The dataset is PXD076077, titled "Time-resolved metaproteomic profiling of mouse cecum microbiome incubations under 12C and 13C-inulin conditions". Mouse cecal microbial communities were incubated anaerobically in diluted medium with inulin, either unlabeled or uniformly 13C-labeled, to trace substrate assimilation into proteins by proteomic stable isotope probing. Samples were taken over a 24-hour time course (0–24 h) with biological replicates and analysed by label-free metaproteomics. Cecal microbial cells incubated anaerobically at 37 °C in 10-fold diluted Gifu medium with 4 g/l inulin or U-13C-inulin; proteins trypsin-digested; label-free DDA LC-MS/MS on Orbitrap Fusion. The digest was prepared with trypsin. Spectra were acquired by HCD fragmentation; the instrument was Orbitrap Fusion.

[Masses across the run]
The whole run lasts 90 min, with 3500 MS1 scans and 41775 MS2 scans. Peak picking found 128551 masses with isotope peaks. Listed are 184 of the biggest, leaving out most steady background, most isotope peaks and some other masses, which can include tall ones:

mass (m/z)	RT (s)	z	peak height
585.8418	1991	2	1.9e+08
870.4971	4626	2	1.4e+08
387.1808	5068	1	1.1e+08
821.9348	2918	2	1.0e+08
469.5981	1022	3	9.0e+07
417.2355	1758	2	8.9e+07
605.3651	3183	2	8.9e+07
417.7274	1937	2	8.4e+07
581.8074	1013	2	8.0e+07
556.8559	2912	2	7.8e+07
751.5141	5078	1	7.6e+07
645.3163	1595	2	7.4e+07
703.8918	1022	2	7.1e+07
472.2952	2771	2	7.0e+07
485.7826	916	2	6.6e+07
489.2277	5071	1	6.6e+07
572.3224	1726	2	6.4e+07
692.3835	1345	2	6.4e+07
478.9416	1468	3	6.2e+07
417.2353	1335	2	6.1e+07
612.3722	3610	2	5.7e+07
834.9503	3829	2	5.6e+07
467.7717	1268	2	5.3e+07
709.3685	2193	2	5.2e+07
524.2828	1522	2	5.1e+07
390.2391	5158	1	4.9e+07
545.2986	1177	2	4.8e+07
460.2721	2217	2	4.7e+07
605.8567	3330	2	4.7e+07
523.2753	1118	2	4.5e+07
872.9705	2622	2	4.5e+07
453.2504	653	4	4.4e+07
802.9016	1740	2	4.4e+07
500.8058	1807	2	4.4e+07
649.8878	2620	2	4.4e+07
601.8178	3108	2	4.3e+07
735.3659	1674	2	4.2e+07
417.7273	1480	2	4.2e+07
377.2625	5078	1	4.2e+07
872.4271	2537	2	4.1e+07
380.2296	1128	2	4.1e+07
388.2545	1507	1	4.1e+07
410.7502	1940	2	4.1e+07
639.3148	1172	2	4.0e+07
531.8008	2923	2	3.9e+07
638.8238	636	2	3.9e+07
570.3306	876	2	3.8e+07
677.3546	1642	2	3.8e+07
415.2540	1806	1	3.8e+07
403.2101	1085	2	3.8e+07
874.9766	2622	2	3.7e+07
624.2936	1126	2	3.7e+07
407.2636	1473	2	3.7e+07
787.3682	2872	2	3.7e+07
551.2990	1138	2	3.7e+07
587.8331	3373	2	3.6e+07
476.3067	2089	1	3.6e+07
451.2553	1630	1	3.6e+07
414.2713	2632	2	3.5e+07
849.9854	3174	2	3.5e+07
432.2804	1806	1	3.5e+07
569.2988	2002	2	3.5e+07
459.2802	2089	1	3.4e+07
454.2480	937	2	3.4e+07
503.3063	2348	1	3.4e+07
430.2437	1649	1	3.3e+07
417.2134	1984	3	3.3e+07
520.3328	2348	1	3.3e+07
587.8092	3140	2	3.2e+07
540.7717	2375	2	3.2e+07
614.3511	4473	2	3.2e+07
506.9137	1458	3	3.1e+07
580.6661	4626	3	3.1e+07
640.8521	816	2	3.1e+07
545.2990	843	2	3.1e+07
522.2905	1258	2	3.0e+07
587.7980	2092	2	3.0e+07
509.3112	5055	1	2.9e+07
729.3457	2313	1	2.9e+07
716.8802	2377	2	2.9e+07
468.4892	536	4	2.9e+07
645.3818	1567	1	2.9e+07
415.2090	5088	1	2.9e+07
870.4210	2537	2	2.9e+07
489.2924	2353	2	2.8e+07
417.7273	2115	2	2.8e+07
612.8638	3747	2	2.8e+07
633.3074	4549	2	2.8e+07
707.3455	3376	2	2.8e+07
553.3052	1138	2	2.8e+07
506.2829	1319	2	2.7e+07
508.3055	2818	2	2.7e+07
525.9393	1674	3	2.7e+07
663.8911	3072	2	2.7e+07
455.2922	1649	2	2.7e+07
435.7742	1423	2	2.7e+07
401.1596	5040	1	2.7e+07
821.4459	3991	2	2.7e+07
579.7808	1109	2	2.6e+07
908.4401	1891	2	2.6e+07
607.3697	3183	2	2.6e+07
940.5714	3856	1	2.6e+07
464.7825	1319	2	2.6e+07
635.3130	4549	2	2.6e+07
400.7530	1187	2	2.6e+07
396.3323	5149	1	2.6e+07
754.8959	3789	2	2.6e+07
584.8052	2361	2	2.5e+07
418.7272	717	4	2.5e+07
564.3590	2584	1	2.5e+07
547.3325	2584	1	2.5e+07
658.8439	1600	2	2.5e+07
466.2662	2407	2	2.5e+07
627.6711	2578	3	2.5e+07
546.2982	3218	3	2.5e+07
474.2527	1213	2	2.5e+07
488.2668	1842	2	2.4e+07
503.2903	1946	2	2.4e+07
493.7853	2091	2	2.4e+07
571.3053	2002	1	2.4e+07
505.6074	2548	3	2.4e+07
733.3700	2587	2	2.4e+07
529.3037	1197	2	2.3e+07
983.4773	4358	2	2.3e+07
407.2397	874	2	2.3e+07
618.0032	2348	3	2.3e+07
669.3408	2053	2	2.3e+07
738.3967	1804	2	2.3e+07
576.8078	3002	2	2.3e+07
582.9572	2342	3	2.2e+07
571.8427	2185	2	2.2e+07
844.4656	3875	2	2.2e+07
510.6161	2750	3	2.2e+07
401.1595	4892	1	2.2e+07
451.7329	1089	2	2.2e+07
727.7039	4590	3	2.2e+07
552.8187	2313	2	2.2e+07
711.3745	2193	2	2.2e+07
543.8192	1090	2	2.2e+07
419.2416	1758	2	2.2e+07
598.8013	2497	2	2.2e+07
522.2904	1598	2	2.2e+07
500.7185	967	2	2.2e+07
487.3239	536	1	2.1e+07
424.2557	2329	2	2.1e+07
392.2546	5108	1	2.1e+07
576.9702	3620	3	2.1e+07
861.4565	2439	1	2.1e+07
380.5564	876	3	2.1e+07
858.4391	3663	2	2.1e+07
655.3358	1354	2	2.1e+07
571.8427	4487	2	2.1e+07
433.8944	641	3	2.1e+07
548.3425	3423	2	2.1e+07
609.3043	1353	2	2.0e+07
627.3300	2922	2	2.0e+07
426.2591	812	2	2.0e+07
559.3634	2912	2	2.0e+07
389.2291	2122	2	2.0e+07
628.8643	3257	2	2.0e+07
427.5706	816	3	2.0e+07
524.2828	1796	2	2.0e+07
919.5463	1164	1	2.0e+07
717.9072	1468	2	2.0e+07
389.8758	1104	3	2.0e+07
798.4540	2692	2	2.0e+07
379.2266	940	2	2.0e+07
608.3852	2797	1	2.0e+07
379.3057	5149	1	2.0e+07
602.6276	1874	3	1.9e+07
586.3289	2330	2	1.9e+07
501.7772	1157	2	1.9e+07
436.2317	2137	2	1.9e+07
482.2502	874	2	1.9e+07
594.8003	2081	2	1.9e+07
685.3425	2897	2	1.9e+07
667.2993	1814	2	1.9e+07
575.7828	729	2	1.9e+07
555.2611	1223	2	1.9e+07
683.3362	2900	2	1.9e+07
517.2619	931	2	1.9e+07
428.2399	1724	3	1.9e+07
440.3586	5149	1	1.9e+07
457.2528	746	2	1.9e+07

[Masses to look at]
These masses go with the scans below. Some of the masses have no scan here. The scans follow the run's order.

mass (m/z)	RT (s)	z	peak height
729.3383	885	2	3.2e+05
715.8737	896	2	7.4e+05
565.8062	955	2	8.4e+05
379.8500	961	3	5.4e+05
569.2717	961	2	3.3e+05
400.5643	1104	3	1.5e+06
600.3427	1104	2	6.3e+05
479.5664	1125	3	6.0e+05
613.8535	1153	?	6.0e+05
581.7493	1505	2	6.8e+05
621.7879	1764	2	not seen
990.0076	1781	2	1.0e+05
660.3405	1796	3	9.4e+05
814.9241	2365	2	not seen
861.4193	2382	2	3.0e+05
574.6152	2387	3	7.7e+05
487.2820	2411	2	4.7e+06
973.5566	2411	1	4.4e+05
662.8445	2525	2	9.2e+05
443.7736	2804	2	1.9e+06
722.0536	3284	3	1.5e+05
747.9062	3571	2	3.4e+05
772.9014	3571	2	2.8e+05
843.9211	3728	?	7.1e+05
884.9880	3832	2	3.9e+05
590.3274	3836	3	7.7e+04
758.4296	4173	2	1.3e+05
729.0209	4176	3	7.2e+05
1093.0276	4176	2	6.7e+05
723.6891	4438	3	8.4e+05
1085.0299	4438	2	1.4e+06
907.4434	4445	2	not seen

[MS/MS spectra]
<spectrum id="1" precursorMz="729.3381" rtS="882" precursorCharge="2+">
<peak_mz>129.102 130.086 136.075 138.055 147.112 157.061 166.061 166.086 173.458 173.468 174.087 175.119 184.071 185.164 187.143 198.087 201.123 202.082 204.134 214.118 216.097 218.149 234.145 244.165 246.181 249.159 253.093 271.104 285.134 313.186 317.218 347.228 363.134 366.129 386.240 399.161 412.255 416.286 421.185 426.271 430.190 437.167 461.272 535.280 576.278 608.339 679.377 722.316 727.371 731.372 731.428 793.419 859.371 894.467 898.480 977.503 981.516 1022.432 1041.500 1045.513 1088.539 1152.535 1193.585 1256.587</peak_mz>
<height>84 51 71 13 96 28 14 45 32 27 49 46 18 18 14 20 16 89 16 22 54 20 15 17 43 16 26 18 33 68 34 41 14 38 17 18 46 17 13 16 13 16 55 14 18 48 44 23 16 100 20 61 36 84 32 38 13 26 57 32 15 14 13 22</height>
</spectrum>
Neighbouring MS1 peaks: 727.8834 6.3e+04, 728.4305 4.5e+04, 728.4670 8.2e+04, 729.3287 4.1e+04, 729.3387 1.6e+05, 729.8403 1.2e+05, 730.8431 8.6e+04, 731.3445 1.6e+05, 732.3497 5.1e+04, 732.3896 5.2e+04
Top hit: NSSQM[Oxidation]TNAFNTVK
Chance of being right: 99%
Labelled peaks: 129.10: y1-H2O, 130.09: y1-NH3, 147.11: y1, 174.09: a2, 184.07: b2-H2O, 202.08: b2, 246.18: y2, 271.10: b3-H2O, 347.23: y3, 363.13: int SQM[Oxidation], 399.16: b4-H2O, 461.27: y4, 576.28: y10-H2O++, 608.34: y5, 679.38: y6, 793.42: y7, 894.47: y8, 977.50: y9-CH4SO, 1041.50: y9, 1152.54: y10-NH3, 1256.59: y11

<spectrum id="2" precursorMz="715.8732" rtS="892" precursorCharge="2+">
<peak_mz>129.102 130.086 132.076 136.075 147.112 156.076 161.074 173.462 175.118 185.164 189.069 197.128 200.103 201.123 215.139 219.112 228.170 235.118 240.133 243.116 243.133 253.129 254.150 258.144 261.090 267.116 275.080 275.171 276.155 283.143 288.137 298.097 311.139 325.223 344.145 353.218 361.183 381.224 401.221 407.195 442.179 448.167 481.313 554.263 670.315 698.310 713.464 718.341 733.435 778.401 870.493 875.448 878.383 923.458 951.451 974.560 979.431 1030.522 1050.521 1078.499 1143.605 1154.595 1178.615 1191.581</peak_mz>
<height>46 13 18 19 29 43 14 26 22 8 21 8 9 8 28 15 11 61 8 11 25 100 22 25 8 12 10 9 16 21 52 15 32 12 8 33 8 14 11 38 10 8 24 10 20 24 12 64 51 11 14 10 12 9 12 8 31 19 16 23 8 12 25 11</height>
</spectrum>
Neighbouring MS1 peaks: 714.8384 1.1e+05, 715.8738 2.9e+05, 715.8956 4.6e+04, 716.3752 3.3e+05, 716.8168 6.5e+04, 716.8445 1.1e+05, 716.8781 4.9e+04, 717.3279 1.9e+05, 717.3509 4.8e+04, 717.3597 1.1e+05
Top hit: unassigned

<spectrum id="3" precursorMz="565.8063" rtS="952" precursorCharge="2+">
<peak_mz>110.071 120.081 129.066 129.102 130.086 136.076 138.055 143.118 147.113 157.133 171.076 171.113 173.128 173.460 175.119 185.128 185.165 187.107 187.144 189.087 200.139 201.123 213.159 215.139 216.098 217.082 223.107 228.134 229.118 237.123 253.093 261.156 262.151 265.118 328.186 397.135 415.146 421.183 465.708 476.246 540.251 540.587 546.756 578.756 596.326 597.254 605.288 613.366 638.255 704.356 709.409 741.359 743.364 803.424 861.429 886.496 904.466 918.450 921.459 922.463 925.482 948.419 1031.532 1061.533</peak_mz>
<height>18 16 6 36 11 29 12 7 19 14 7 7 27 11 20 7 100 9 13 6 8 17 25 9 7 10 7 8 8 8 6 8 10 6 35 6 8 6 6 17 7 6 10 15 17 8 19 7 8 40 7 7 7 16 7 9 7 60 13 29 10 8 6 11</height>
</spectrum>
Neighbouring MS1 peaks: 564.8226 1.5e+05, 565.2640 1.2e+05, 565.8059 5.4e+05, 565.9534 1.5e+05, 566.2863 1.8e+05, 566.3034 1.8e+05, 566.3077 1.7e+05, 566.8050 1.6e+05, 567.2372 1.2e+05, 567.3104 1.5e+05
Top hit: VIDVVESQNK
Chance of being right: 99%
Labelled peaks: 129.10: y1-H2O, 130.09: y1-NH3, 147.11: y1, 185.17: a2, 213.16: b2, 261.16: y2, 328.19: b3, 476.25: y4, 605.29: y5, 704.36: y6, 803.42: y7, 918.45: y8, 1031.53: y9

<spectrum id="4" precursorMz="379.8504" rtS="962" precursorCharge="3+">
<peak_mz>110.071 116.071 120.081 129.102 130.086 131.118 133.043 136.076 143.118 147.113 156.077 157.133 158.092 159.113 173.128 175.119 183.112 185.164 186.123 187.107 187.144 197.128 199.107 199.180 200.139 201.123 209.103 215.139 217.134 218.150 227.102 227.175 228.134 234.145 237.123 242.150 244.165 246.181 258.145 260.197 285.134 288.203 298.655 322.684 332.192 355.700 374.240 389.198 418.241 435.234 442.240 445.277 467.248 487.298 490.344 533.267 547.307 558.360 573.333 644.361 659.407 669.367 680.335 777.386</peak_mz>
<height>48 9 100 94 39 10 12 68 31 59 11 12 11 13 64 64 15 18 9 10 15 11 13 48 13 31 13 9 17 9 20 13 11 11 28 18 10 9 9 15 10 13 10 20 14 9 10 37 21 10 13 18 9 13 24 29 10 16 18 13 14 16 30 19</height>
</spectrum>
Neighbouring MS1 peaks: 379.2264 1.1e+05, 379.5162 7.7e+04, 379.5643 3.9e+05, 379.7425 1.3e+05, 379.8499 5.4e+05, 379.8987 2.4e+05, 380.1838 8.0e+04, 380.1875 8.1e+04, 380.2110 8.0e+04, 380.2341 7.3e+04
Top hit: C[Carbamidomethyl]SLPFDKDR
Chance of being right: 95%
Labelled peaks: 120.08: immonium F, 133.04: a1, 158.09: y1-NH3, 175.12: y1, 389.20: y6++, 418.24: y3, 533.27: y4, 680.34: y5, 777.39: y6

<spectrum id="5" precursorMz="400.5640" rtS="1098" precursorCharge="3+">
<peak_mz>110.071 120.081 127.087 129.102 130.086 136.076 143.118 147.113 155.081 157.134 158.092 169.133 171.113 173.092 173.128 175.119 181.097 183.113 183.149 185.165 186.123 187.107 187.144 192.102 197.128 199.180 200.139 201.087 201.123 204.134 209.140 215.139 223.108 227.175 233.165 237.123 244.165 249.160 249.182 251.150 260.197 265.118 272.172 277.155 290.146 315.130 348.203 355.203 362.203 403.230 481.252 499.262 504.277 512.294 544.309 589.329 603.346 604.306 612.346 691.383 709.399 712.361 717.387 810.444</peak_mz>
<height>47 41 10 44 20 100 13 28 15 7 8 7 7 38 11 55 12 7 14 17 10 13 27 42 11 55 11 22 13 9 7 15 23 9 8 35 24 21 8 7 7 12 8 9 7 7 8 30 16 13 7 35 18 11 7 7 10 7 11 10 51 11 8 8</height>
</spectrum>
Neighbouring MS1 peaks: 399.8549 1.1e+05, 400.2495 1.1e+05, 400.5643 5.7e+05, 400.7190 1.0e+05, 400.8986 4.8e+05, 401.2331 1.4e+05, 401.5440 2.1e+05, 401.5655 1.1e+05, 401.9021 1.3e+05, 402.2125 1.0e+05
Top hit: IIYTPLHGTGK
Chance of being right: 99%
Labelled peaks: 110.07: immonium H, 129.10: y1-H2O, 130.09: y1-NH3, 136.08: immonium Y, 147.11: y1, 173.09: y4-NH3++, 186.12: y2-H2O, 187.11: y2-NH3, 199.18: a2, 204.13: y2, 227.18: b2, 237.12: int YT-CO, 249.16: int IY-CO, 251.15: int LH, 265.12: int YT, 277.16: int IY, 348.20: int PLH, 355.20: y7++, 362.20: y4, 481.25: y5-H2O, 499.26: y5, 612.35: y6, 691.38: y7-H2O, 709.40: y7, 810.44: y8

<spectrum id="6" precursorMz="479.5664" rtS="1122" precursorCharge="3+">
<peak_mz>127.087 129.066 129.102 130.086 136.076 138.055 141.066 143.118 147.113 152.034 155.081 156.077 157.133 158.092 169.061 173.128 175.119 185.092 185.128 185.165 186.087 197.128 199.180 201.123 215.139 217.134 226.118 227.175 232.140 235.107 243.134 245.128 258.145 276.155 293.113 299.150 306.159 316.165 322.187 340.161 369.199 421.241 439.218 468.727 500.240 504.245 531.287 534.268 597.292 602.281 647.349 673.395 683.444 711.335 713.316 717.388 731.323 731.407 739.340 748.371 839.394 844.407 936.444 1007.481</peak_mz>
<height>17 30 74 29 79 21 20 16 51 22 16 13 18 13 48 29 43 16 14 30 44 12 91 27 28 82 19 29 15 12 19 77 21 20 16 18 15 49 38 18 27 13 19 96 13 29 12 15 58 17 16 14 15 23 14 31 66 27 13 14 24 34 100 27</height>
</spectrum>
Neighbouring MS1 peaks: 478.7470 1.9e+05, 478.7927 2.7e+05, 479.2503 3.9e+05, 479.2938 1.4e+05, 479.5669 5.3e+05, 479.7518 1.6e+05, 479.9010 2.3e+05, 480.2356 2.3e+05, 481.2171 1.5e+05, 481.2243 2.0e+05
Top hit: GQPFAPGANPMHGR
Chance of being right: 99%
Labelled peaks: 158.09: a2, 169.06: b2-NH3, 175.12: y1, 186.09: b2, 226.12: int APG, 232.14: y2, 299.15: y5++, 316.17: int PFA, 340.16: int PGAN, 369.20: y3, 468.73: y9++, 500.24: y4, 504.25: y10++, 597.29: y5, 711.34: y6, 839.39: y8, 936.44: y9, 1007.48: y10

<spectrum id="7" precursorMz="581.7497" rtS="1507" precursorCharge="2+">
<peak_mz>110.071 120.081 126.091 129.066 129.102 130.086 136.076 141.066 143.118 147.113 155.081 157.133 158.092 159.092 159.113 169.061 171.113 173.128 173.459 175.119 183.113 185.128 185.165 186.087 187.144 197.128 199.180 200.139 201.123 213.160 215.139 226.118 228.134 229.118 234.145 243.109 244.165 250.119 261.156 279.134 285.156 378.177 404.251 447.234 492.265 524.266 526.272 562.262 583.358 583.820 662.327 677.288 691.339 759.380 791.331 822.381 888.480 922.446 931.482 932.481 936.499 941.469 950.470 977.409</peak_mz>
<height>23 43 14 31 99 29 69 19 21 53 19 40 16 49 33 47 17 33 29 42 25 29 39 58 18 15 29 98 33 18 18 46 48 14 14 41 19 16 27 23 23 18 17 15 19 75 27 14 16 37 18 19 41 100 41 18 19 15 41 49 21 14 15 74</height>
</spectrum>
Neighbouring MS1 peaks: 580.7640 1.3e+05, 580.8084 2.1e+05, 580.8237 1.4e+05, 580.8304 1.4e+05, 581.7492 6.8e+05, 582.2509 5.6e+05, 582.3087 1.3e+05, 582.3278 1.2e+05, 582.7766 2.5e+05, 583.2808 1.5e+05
Top hit: GQWNDDWNK
Chance of being right: 99%
Labelled peaks: 129.10: y1-H2O, 130.09: y1-NH3, 147.11: y1, 158.09: a2, 159.09: immonium W, 169.06: b2-NH3, 186.09: b2, 261.16: y2, 447.23: y3, 562.26: y4, 677.29: y5, 791.33: y6, 977.41: y7

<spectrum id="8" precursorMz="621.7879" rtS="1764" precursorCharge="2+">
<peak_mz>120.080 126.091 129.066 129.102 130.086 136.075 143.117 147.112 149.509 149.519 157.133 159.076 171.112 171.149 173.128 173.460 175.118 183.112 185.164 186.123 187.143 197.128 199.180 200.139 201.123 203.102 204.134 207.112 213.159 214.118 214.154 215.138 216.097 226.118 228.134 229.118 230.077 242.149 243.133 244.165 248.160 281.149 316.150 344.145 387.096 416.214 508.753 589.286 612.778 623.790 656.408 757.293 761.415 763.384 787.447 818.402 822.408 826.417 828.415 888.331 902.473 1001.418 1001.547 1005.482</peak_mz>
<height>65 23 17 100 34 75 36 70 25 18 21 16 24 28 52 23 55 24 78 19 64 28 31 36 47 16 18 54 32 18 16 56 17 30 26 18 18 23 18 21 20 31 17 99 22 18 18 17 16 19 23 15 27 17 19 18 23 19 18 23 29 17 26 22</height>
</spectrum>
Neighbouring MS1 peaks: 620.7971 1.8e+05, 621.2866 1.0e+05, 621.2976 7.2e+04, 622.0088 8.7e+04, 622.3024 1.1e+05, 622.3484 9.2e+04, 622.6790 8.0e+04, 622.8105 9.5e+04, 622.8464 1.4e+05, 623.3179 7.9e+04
Top hit: no confident match

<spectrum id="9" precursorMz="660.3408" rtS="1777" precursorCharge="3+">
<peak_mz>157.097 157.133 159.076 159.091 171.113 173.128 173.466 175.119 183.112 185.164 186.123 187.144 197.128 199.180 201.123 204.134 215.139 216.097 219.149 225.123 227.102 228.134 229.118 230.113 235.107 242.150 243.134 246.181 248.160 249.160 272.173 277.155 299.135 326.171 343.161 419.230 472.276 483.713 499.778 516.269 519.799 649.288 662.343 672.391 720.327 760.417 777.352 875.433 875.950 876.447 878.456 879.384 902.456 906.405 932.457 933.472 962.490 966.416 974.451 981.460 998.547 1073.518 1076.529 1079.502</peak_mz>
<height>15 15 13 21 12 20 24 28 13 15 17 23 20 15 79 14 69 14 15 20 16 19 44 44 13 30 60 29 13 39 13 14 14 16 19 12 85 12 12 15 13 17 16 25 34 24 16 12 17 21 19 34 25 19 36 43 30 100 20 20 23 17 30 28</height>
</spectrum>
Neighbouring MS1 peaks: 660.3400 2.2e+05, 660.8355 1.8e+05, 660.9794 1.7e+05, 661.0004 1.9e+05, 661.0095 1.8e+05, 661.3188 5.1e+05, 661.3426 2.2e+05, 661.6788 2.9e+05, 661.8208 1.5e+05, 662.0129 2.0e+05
Top hit: VENTISHEAPTQSIPEVK
Chance of being right: 90%
Labelled peaks: 201.12: a2, 229.12: b2, 246.18: y2, 326.17: int PEV, 343.16: b3, 472.28: y4, 499.78: y9++, 672.39: y6, 875.95: y16++, 876.45: y16++ iso1, 981.46: b9, 998.55: y9

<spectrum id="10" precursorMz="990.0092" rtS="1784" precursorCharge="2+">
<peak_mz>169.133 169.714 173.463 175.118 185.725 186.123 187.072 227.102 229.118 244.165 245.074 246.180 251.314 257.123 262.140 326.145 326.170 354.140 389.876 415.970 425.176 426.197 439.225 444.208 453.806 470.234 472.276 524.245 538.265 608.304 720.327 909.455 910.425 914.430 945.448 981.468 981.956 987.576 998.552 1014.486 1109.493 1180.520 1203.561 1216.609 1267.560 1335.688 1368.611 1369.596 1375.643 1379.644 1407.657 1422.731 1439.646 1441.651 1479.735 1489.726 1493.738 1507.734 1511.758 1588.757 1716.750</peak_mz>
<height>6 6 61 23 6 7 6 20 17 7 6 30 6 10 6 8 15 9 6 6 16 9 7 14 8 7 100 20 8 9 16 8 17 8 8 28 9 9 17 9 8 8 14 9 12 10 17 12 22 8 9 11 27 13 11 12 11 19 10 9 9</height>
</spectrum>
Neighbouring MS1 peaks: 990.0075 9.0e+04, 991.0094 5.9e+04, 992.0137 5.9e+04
The same neutral mass as scan 9, in a different charge state and at about the same time. The peaks in common include that scan's b2, b9, y2, y4 and y9.
Top hit: VENTISHEAPTQSIPEVK
Chance of being right: 90%
Labelled peaks: 229.12: b2, 246.18: y2, 326.17: int PEV, 354.14: int SHE, 425.18: int SHEA, 426.20: b4-H2O, 444.21: b4, 472.28: y4, 910.43: b8, 981.47: b9, 998.55: y9, 1335.69: y12, 1422.73: y13, 1479.74: a14, 1489.73: b14-H2O, 1507.73: b14

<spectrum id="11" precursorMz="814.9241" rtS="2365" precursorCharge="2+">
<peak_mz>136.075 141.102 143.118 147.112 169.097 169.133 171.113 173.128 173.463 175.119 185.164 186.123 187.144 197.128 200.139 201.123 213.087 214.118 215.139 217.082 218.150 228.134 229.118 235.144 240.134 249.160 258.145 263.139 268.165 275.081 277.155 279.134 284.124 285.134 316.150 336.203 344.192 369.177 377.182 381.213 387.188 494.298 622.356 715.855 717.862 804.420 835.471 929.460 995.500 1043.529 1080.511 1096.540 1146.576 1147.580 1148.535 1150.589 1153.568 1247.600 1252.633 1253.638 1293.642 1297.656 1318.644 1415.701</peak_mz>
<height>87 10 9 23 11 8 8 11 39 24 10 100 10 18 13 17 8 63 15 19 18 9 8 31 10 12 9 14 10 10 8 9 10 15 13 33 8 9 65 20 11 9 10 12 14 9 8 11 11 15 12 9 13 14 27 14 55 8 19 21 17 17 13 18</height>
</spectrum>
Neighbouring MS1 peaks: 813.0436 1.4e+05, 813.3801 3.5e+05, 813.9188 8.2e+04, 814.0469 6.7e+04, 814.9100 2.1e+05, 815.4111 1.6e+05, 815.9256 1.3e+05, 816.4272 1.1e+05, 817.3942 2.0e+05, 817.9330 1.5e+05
Top hit: VVHFNDLTIETANR
Chance of being right: 90%
Labelled peaks: 175.12: y1, 336.20: b3, 715.86: y12++, 804.42: y7, 1146.58: y10, 1147.58: y10 iso1, 1150.59: b10-H2O, 1293.64: y11

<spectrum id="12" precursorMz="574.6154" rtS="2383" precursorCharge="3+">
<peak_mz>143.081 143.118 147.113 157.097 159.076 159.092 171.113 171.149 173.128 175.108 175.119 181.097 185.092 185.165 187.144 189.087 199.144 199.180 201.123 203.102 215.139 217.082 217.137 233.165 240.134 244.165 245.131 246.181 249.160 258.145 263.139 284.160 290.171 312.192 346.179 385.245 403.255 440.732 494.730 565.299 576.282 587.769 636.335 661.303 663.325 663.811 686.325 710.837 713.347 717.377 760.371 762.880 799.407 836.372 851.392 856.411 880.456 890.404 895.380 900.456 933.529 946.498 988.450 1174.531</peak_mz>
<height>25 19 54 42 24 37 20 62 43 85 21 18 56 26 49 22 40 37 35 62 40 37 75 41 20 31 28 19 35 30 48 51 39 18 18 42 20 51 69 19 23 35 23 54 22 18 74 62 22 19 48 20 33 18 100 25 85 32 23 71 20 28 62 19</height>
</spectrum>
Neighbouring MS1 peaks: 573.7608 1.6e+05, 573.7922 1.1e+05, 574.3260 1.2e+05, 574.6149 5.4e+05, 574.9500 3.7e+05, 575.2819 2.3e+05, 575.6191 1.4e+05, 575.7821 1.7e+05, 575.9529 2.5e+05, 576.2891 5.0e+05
Top hit: TTVVFWHGMTGTQEK
Chance of being right: 99%
Labelled peaks: 147.11: y1, 159.09: immonium W, 175.11: a2, 185.09: b2-H2O, 203.10: b2, 258.15: y2-H2O, 284.16: b3-H2O, 494.73: y9++, 587.77: y10++, 661.30: y11++, 663.33: y6, 710.84: y12++, 760.37: y13++, 851.39: y8, 988.45: y9, 1174.53: y10

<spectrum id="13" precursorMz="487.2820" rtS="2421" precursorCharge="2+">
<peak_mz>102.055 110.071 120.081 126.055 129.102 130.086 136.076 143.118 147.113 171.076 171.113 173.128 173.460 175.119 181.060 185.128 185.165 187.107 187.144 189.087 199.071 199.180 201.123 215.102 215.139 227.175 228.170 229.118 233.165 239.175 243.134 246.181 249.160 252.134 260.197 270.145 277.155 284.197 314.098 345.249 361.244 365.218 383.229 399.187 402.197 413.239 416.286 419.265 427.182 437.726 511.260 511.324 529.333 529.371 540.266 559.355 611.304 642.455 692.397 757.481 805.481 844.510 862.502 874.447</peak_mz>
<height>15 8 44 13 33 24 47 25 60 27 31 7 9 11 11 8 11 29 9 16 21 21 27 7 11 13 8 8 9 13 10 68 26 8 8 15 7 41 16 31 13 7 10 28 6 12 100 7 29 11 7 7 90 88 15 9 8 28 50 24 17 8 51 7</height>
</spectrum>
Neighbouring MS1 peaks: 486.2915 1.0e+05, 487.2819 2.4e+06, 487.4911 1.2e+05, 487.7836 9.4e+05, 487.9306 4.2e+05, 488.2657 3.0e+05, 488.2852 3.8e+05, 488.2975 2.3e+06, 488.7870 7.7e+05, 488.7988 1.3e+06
Top hit: ESDLLAVVK
Chance of being right: 99%
Labelled peaks: 102.06: a1, 129.10: y1-H2O, 130.09: y1-NH3, 147.11: y1, 189.09: a2, 199.07: b2-H2O, 228.17: y2-H2O, 246.18: y2, 284.20: int LAV, 314.10: b3-H2O, 345.25: y3, 413.24: int DLLA, 416.29: y4, 427.18: b4-H2O, 529.37: y5, 540.27: b5-H2O, 611.30: b6-H2O, 642.46: y6, 757.48: y7, 844.51: y8

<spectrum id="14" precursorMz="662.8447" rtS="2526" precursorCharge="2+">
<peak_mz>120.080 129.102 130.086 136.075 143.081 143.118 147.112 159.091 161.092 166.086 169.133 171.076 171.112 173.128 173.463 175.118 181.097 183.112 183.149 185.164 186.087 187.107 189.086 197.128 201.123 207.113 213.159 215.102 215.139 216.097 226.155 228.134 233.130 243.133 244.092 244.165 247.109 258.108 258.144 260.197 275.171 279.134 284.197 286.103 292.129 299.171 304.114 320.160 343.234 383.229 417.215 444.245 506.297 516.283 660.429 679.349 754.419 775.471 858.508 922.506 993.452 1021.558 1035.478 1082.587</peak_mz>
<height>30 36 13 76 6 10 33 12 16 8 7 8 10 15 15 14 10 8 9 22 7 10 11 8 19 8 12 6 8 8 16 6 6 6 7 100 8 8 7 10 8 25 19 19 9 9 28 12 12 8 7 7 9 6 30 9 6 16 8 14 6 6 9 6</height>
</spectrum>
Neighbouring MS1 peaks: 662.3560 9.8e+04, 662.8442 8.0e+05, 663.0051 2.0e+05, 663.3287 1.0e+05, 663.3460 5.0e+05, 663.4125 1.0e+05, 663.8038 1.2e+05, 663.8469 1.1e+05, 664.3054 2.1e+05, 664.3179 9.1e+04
Top hit: TSDVM[Oxidation]LGVYVPK
Chance of being right: 99%
Labelled peaks: 129.10: y1-H2O, 130.09: y1-NH3, 136.08: immonium Y, 147.11: y1, 161.09: a2, 171.08: b2-H2O, 189.09: b2, 226.16: y2-H2O, 244.17: y2, 286.10: b3-H2O, 304.11: b3, 320.16: int GVY, 343.23: y3, 417.22: int VM[Oxidation]LG, 506.30: y4, 775.47: y7, 858.51: y8-CH4SO, 922.51: y8

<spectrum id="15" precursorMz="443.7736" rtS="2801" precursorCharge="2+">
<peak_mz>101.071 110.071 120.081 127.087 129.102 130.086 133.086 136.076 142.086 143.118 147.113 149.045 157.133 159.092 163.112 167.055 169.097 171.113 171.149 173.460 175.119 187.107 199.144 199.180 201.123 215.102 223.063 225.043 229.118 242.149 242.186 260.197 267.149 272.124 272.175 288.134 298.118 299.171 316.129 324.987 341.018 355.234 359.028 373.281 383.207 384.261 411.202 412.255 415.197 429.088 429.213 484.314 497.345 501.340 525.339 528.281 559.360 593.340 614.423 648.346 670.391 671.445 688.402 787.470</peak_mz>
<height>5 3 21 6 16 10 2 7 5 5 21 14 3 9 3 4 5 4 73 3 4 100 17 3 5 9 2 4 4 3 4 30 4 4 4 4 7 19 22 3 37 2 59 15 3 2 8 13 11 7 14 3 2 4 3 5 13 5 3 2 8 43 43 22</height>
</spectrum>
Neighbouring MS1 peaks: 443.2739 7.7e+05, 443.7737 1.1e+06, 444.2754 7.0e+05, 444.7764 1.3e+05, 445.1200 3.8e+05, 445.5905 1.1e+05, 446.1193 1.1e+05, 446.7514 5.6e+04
Top hit: VVEWILK
Chance of being right: 99%
Labelled peaks: 129.10: y1-H2O, 130.09: y1-NH3, 147.11: y1, 159.09: immonium W, 171.15: a2, 199.14: b2, 242.19: y2-H2O, 260.20: y2, 373.28: y3, 411.20: int EWI-H2O, 415.20: int VEW, 429.21: int EWI, 528.28: int VEWI, 559.36: y4, 670.39: y5-H2O, 688.40: y5, 787.47: y6

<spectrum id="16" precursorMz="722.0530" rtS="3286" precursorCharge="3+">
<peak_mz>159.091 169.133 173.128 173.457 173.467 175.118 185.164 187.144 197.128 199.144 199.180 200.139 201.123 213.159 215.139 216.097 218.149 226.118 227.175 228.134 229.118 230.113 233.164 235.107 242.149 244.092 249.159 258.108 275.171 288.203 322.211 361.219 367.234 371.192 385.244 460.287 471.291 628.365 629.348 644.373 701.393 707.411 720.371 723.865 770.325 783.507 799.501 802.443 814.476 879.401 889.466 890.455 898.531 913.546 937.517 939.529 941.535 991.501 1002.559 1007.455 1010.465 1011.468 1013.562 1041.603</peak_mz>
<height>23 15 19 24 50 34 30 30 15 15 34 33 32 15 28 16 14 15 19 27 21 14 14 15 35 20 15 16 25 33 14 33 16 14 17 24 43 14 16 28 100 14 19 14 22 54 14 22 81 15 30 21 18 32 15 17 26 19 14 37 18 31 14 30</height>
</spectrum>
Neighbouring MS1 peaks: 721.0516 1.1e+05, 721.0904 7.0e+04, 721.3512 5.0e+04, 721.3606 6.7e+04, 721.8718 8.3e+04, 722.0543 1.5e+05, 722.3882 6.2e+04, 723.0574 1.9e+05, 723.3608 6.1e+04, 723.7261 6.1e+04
Top hit: no peptide assigned

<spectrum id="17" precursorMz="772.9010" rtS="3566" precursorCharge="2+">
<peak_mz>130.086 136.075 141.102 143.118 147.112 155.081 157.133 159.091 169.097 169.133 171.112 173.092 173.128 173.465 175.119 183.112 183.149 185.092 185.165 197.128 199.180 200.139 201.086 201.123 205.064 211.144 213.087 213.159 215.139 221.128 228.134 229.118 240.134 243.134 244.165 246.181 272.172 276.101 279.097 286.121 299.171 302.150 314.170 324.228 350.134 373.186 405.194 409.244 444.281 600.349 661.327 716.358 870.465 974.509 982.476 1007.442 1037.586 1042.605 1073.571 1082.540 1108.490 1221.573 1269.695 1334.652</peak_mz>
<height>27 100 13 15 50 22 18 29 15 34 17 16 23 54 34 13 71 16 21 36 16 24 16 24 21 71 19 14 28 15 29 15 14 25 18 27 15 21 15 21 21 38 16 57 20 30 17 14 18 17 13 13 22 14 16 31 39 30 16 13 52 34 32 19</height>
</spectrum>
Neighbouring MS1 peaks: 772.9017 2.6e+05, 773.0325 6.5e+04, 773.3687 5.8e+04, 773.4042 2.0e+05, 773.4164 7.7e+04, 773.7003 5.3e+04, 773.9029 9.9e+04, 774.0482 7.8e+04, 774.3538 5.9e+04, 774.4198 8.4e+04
Top hit: LPILTSC[Carbamidomethyl]C[Carbamidomethyl]PAWVK
Chance of being right: 50%
Close rivals: LPLLTSC[Carbamidomethyl]C[Carbamidomethyl]PAWVK (50%)
Mass alone cannot separate the I and L versions.
Labelled peaks under the best match: 130.09: y1-NH3, 147.11: y1, 159.09: immonium W, 183.15: a2, 211.14: b2, 246.18: y2, 324.23: b3, 600.35: y5, 716.36: y12++, 1007.44: y8, 1108.49: y9, 1221.57: y10, 1334.65: y11

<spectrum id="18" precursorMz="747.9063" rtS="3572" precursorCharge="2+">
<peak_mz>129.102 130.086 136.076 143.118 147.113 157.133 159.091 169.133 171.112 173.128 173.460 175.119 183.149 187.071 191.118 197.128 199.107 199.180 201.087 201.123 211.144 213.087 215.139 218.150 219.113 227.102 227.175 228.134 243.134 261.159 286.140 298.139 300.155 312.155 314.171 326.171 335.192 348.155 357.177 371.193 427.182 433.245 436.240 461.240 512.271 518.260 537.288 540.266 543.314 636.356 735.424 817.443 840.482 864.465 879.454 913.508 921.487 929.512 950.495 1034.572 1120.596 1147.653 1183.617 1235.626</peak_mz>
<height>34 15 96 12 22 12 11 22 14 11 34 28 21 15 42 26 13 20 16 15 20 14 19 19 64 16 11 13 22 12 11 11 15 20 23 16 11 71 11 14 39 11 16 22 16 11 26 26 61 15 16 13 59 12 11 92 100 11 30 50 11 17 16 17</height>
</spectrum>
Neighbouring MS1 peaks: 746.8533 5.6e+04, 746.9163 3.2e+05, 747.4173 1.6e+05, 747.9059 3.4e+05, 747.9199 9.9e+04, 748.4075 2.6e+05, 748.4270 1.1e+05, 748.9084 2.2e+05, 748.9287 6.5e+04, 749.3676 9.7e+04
Top hit: FAELLGEVVTTSTK
Chance of being right: 99%
Labelled peaks: 129.10: y1-H2O, 130.09: y1-NH3, 147.11: y1, 191.12: a2, 219.11: b2, 286.14: int GEV, 300.16: int LGE, 314.17: int AEL, 335.19: y3, 348.16: b3, 433.25: a4, 436.24: y4, 461.24: b4, 537.29: y5, 636.36: y6, 735.42: y7, 864.47: y8, 921.49: y9, 1034.57: y10, 1147.65: y11

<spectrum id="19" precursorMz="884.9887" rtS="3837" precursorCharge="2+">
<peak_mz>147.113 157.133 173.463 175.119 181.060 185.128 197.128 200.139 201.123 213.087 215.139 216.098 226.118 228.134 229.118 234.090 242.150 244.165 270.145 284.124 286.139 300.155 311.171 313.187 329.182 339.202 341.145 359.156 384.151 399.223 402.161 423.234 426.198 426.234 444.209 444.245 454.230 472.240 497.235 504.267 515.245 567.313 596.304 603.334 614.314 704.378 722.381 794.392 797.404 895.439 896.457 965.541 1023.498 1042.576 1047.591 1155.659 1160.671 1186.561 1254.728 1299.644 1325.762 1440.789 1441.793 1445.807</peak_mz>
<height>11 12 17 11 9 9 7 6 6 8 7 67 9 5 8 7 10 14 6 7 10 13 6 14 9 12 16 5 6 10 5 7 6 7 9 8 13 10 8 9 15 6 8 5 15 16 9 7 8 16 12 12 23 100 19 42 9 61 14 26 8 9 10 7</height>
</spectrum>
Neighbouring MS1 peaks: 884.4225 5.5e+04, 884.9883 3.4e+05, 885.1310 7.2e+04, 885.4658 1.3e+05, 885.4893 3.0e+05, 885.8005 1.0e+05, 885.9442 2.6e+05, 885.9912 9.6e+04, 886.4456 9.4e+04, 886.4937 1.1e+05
Top hit: SQIDAVLPQITVEEVK
Chance of being right: 99%
Labelled peaks: 147.11: y1, 197.13: int IT-H2O, 201.12: int TV, 215.14: int IT, 216.10: b2, 226.12: int PQ, 229.12: int ID, 242.15: int QI, 286.14: int DAV, 300.16: int IDA, 311.17: b3-H2O, 329.18: b3, 339.20: int LPQ, 399.22: int IDAV, 426.20: b4-H2O, 444.21: b4, 497.24: b5-H2O, 504.27: y4, 515.25: b5, 596.30: b6-H2O, 603.33: y5, 614.31: b6, 704.38: y6, 1042.58: y9, 1047.59: b10-H2O, 1155.66: y10, 1254.73: y11, 1325.76: y12, 1440.79: y13, 1441.79: y13 iso1

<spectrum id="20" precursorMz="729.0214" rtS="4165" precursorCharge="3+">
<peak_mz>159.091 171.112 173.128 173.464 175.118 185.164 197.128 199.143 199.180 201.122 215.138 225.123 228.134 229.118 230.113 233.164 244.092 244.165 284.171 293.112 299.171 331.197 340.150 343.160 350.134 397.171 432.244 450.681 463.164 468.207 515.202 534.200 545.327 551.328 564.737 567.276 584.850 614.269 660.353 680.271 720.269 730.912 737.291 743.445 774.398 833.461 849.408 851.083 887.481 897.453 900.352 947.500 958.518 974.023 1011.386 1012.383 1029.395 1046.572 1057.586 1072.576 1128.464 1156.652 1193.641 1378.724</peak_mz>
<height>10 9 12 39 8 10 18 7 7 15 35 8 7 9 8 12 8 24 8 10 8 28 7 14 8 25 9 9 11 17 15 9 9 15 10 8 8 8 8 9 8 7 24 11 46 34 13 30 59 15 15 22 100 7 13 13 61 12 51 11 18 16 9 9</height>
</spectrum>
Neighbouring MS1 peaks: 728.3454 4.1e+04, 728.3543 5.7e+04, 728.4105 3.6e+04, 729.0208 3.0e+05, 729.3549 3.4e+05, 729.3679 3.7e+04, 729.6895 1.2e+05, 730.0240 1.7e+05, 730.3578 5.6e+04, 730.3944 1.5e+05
Top hit: QM[Oxidation]FGAEGYEVVAINDLTSPK
Chance of being right: 99%
Labelled peaks: 171.11: int VA, 197.13: int LT-H2O, 199.14: int VV, 201.12: int EV-CO, 215.14: int LT, 228.13: int IN, 229.12: int EV, 244.17: y2, 293.11: int YE, 299.17: int AIN, 331.20: y3, 343.16: int IND, 350.13: int EGY, 432.24: y4, 463.16: b4-NH3, 534.20: b5-NH3, 545.33: y5, 660.35: y6, 680.27: b6, 720.27: b7-NH3, 737.29: b7, 774.40: y7, 887.48: y8, 900.35: b8, 958.52: y9, 1011.39: b9-H2O, 1012.38: b9-H2O iso1, 1029.40: b9, 1057.59: y10, 1128.46: b10, 1156.65: y11

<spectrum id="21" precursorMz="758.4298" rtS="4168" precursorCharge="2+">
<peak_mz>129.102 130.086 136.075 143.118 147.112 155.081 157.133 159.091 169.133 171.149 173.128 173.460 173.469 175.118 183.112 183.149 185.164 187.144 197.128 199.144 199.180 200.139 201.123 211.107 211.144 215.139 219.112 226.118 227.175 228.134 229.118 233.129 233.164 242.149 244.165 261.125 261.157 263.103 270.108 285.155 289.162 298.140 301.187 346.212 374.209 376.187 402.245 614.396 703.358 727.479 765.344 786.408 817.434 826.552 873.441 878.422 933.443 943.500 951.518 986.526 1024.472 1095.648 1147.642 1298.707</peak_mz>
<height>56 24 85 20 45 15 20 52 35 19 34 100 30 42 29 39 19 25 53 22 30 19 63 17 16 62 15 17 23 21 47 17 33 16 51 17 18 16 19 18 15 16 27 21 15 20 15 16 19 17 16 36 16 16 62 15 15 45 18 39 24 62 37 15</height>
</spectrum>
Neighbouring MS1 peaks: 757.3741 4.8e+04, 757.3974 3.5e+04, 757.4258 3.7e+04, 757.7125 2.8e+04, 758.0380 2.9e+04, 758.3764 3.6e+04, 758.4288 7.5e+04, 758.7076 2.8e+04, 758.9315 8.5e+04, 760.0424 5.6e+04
Top hit: VVFALLSGTGPDALR
Chance of being right: 90%
Labelled peaks: 171.15: a2, 175.12: y1, 199.14: b2, 346.21: b3, 786.41: y8, 873.44: y9, 986.53: y10

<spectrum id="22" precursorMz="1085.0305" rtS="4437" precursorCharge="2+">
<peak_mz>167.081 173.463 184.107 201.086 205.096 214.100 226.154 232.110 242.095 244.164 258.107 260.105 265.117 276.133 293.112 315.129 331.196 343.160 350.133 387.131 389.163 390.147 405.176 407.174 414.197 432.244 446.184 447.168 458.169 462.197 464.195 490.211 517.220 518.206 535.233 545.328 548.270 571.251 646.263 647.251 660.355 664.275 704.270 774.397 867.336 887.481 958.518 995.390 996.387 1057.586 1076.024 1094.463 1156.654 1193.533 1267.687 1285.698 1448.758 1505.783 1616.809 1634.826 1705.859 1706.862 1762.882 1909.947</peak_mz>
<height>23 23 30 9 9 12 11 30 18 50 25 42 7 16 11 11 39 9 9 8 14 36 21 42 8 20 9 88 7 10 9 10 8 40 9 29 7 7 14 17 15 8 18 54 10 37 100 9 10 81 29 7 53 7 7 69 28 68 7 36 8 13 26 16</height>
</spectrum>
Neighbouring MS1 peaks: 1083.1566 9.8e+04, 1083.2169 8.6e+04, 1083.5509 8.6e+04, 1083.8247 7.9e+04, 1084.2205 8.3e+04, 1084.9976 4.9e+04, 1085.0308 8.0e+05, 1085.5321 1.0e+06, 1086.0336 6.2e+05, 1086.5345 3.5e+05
Against scan 20, the neutral mass is about 16.00 Da lighter. Shared peaks include that scan's y4, y5, y6, y7, y8, y9, y10 and y11. Moved by the same mass: scan 20's b6 to 664.28.
Top hit: QMFGAEGYEVVAINDLTSPK
Chance of being right: 99%
Labelled peaks: 201.09: int AE, 205.10: int FG, 226.15: y2-H2O, 232.11: a2, 242.10: b2-H2O, 244.16: y2, 258.11: int GAE, 260.11: b2, 265.12: int YE-CO, 276.13: int FGA, 293.11: int YE, 315.13: int GAEG, 331.20: y3, 343.16: int IND, 350.13: int EGY, 389.16: b3-H2O, 390.15: b3-NH3, 405.18: int FGAE, 407.17: b3, 414.20: int AIND, 432.24: y4, 446.18: b4-H2O, 447.17: b4-NH3, 464.20: b4, 517.22: b5-H2O, 518.21: b5-NH3, 535.23: b5, 545.33: y5, 646.26: b6-H2O, 647.25: b6-NH3, 660.36: y6, 664.28: b6, 704.27: b7-NH3, 774.40: y7, 867.34: b8-NH3, 887.48: y8, 958.52: y9, 995.39: b9-H2O, 996.39: b9-H2O iso1, 1057.59: y10, 1076.02: p-H2O++, 1094.46: b10-H2O, 1156.65: y11, 1193.53: b11-H2O, 1267.69: y12-H2O, 1285.70: y12, 1448.76: y13, 1505.78: y14, 1616.81: y15-H2O, 1634.83: y15, 1705.86: y16, 1706.86: y16 iso1, 1762.88: y17, 1909.95: y18

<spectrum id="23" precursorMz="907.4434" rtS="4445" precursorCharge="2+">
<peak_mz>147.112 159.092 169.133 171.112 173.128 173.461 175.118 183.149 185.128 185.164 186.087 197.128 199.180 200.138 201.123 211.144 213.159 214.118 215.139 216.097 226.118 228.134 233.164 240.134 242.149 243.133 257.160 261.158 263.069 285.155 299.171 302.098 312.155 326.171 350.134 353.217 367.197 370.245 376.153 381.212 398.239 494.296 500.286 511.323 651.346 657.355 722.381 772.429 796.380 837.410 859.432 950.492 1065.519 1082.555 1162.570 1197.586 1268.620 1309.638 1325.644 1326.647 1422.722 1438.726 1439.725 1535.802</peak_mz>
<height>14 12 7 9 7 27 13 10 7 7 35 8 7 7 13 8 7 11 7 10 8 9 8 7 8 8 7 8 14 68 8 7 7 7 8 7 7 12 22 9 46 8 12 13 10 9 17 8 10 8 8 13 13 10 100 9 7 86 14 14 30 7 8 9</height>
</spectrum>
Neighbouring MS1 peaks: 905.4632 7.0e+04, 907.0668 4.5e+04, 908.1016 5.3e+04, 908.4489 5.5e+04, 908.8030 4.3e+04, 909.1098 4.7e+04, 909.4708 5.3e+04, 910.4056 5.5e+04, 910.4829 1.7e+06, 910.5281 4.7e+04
Top hit: M[Oxidation]DILGADFYGAVEQIR
Chance of being right: 90%
Labelled peaks: 175.12: y1, 263.07: b2, 312.16: b3-CH4SO, 376.15: b3, 772.43: y7, 1082.56: y9, 1197.59: y10, 1268.62: y11, 1325.64: y12, 1326.65: y12 iso1, 1438.73: y13, 1439.73: y13 iso1

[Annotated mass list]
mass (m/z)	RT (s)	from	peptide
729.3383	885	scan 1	NSSQM[Oxidation]TNAFNTVK
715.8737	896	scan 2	no label
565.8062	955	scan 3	VIDVVESQNK
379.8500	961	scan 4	C[Carbamidomethyl]SLPFDKDR
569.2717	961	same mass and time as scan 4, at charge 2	C[Carbamidomethyl]SLPFDKDR
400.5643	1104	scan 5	IIYTPLHGTGK
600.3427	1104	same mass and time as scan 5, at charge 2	IIYTPLHGTGK
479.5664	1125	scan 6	GQPFAPGANPMHGR
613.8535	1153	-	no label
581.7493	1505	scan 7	GQWNDDWNK
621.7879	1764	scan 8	no label
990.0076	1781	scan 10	VENTISHEAPTQSIPEVK
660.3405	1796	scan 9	VENTISHEAPTQSIPEVK
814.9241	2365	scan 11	VVHFNDLTIETANR
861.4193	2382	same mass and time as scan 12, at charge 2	TTVVFWHGMTGTQEK
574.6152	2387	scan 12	TTVVFWHGMTGTQEK
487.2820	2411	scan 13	ESDLLAVVK
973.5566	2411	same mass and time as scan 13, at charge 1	ESDLLAVVK
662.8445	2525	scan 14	TSDVM[Oxidation]LGVYVPK
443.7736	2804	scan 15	VVEWILK
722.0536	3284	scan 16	no label
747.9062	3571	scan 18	FAELLGEVVTTSTK
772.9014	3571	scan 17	LPILTSC[Carbamidomethyl]C[Carbamidomethyl]PAWVK (I or L uncertain)
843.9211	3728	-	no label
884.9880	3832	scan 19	SQIDAVLPQITVEEVK
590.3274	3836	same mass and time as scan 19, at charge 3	SQIDAVLPQITVEEVK
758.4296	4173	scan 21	VVFALLSGTGPDALR
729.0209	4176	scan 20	QM[Oxidation]FGAEGYEVVAINDLTSPK
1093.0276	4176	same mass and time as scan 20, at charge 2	QM[Oxidation]FGAEGYEVVAINDLTSPK
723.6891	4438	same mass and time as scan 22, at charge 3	QMFGAEGYEVVAINDLTSPK
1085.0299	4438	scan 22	QMFGAEGYEVVAINDLTSPK
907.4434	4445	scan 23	M[Oxidation]DILGADFYGAVEQIR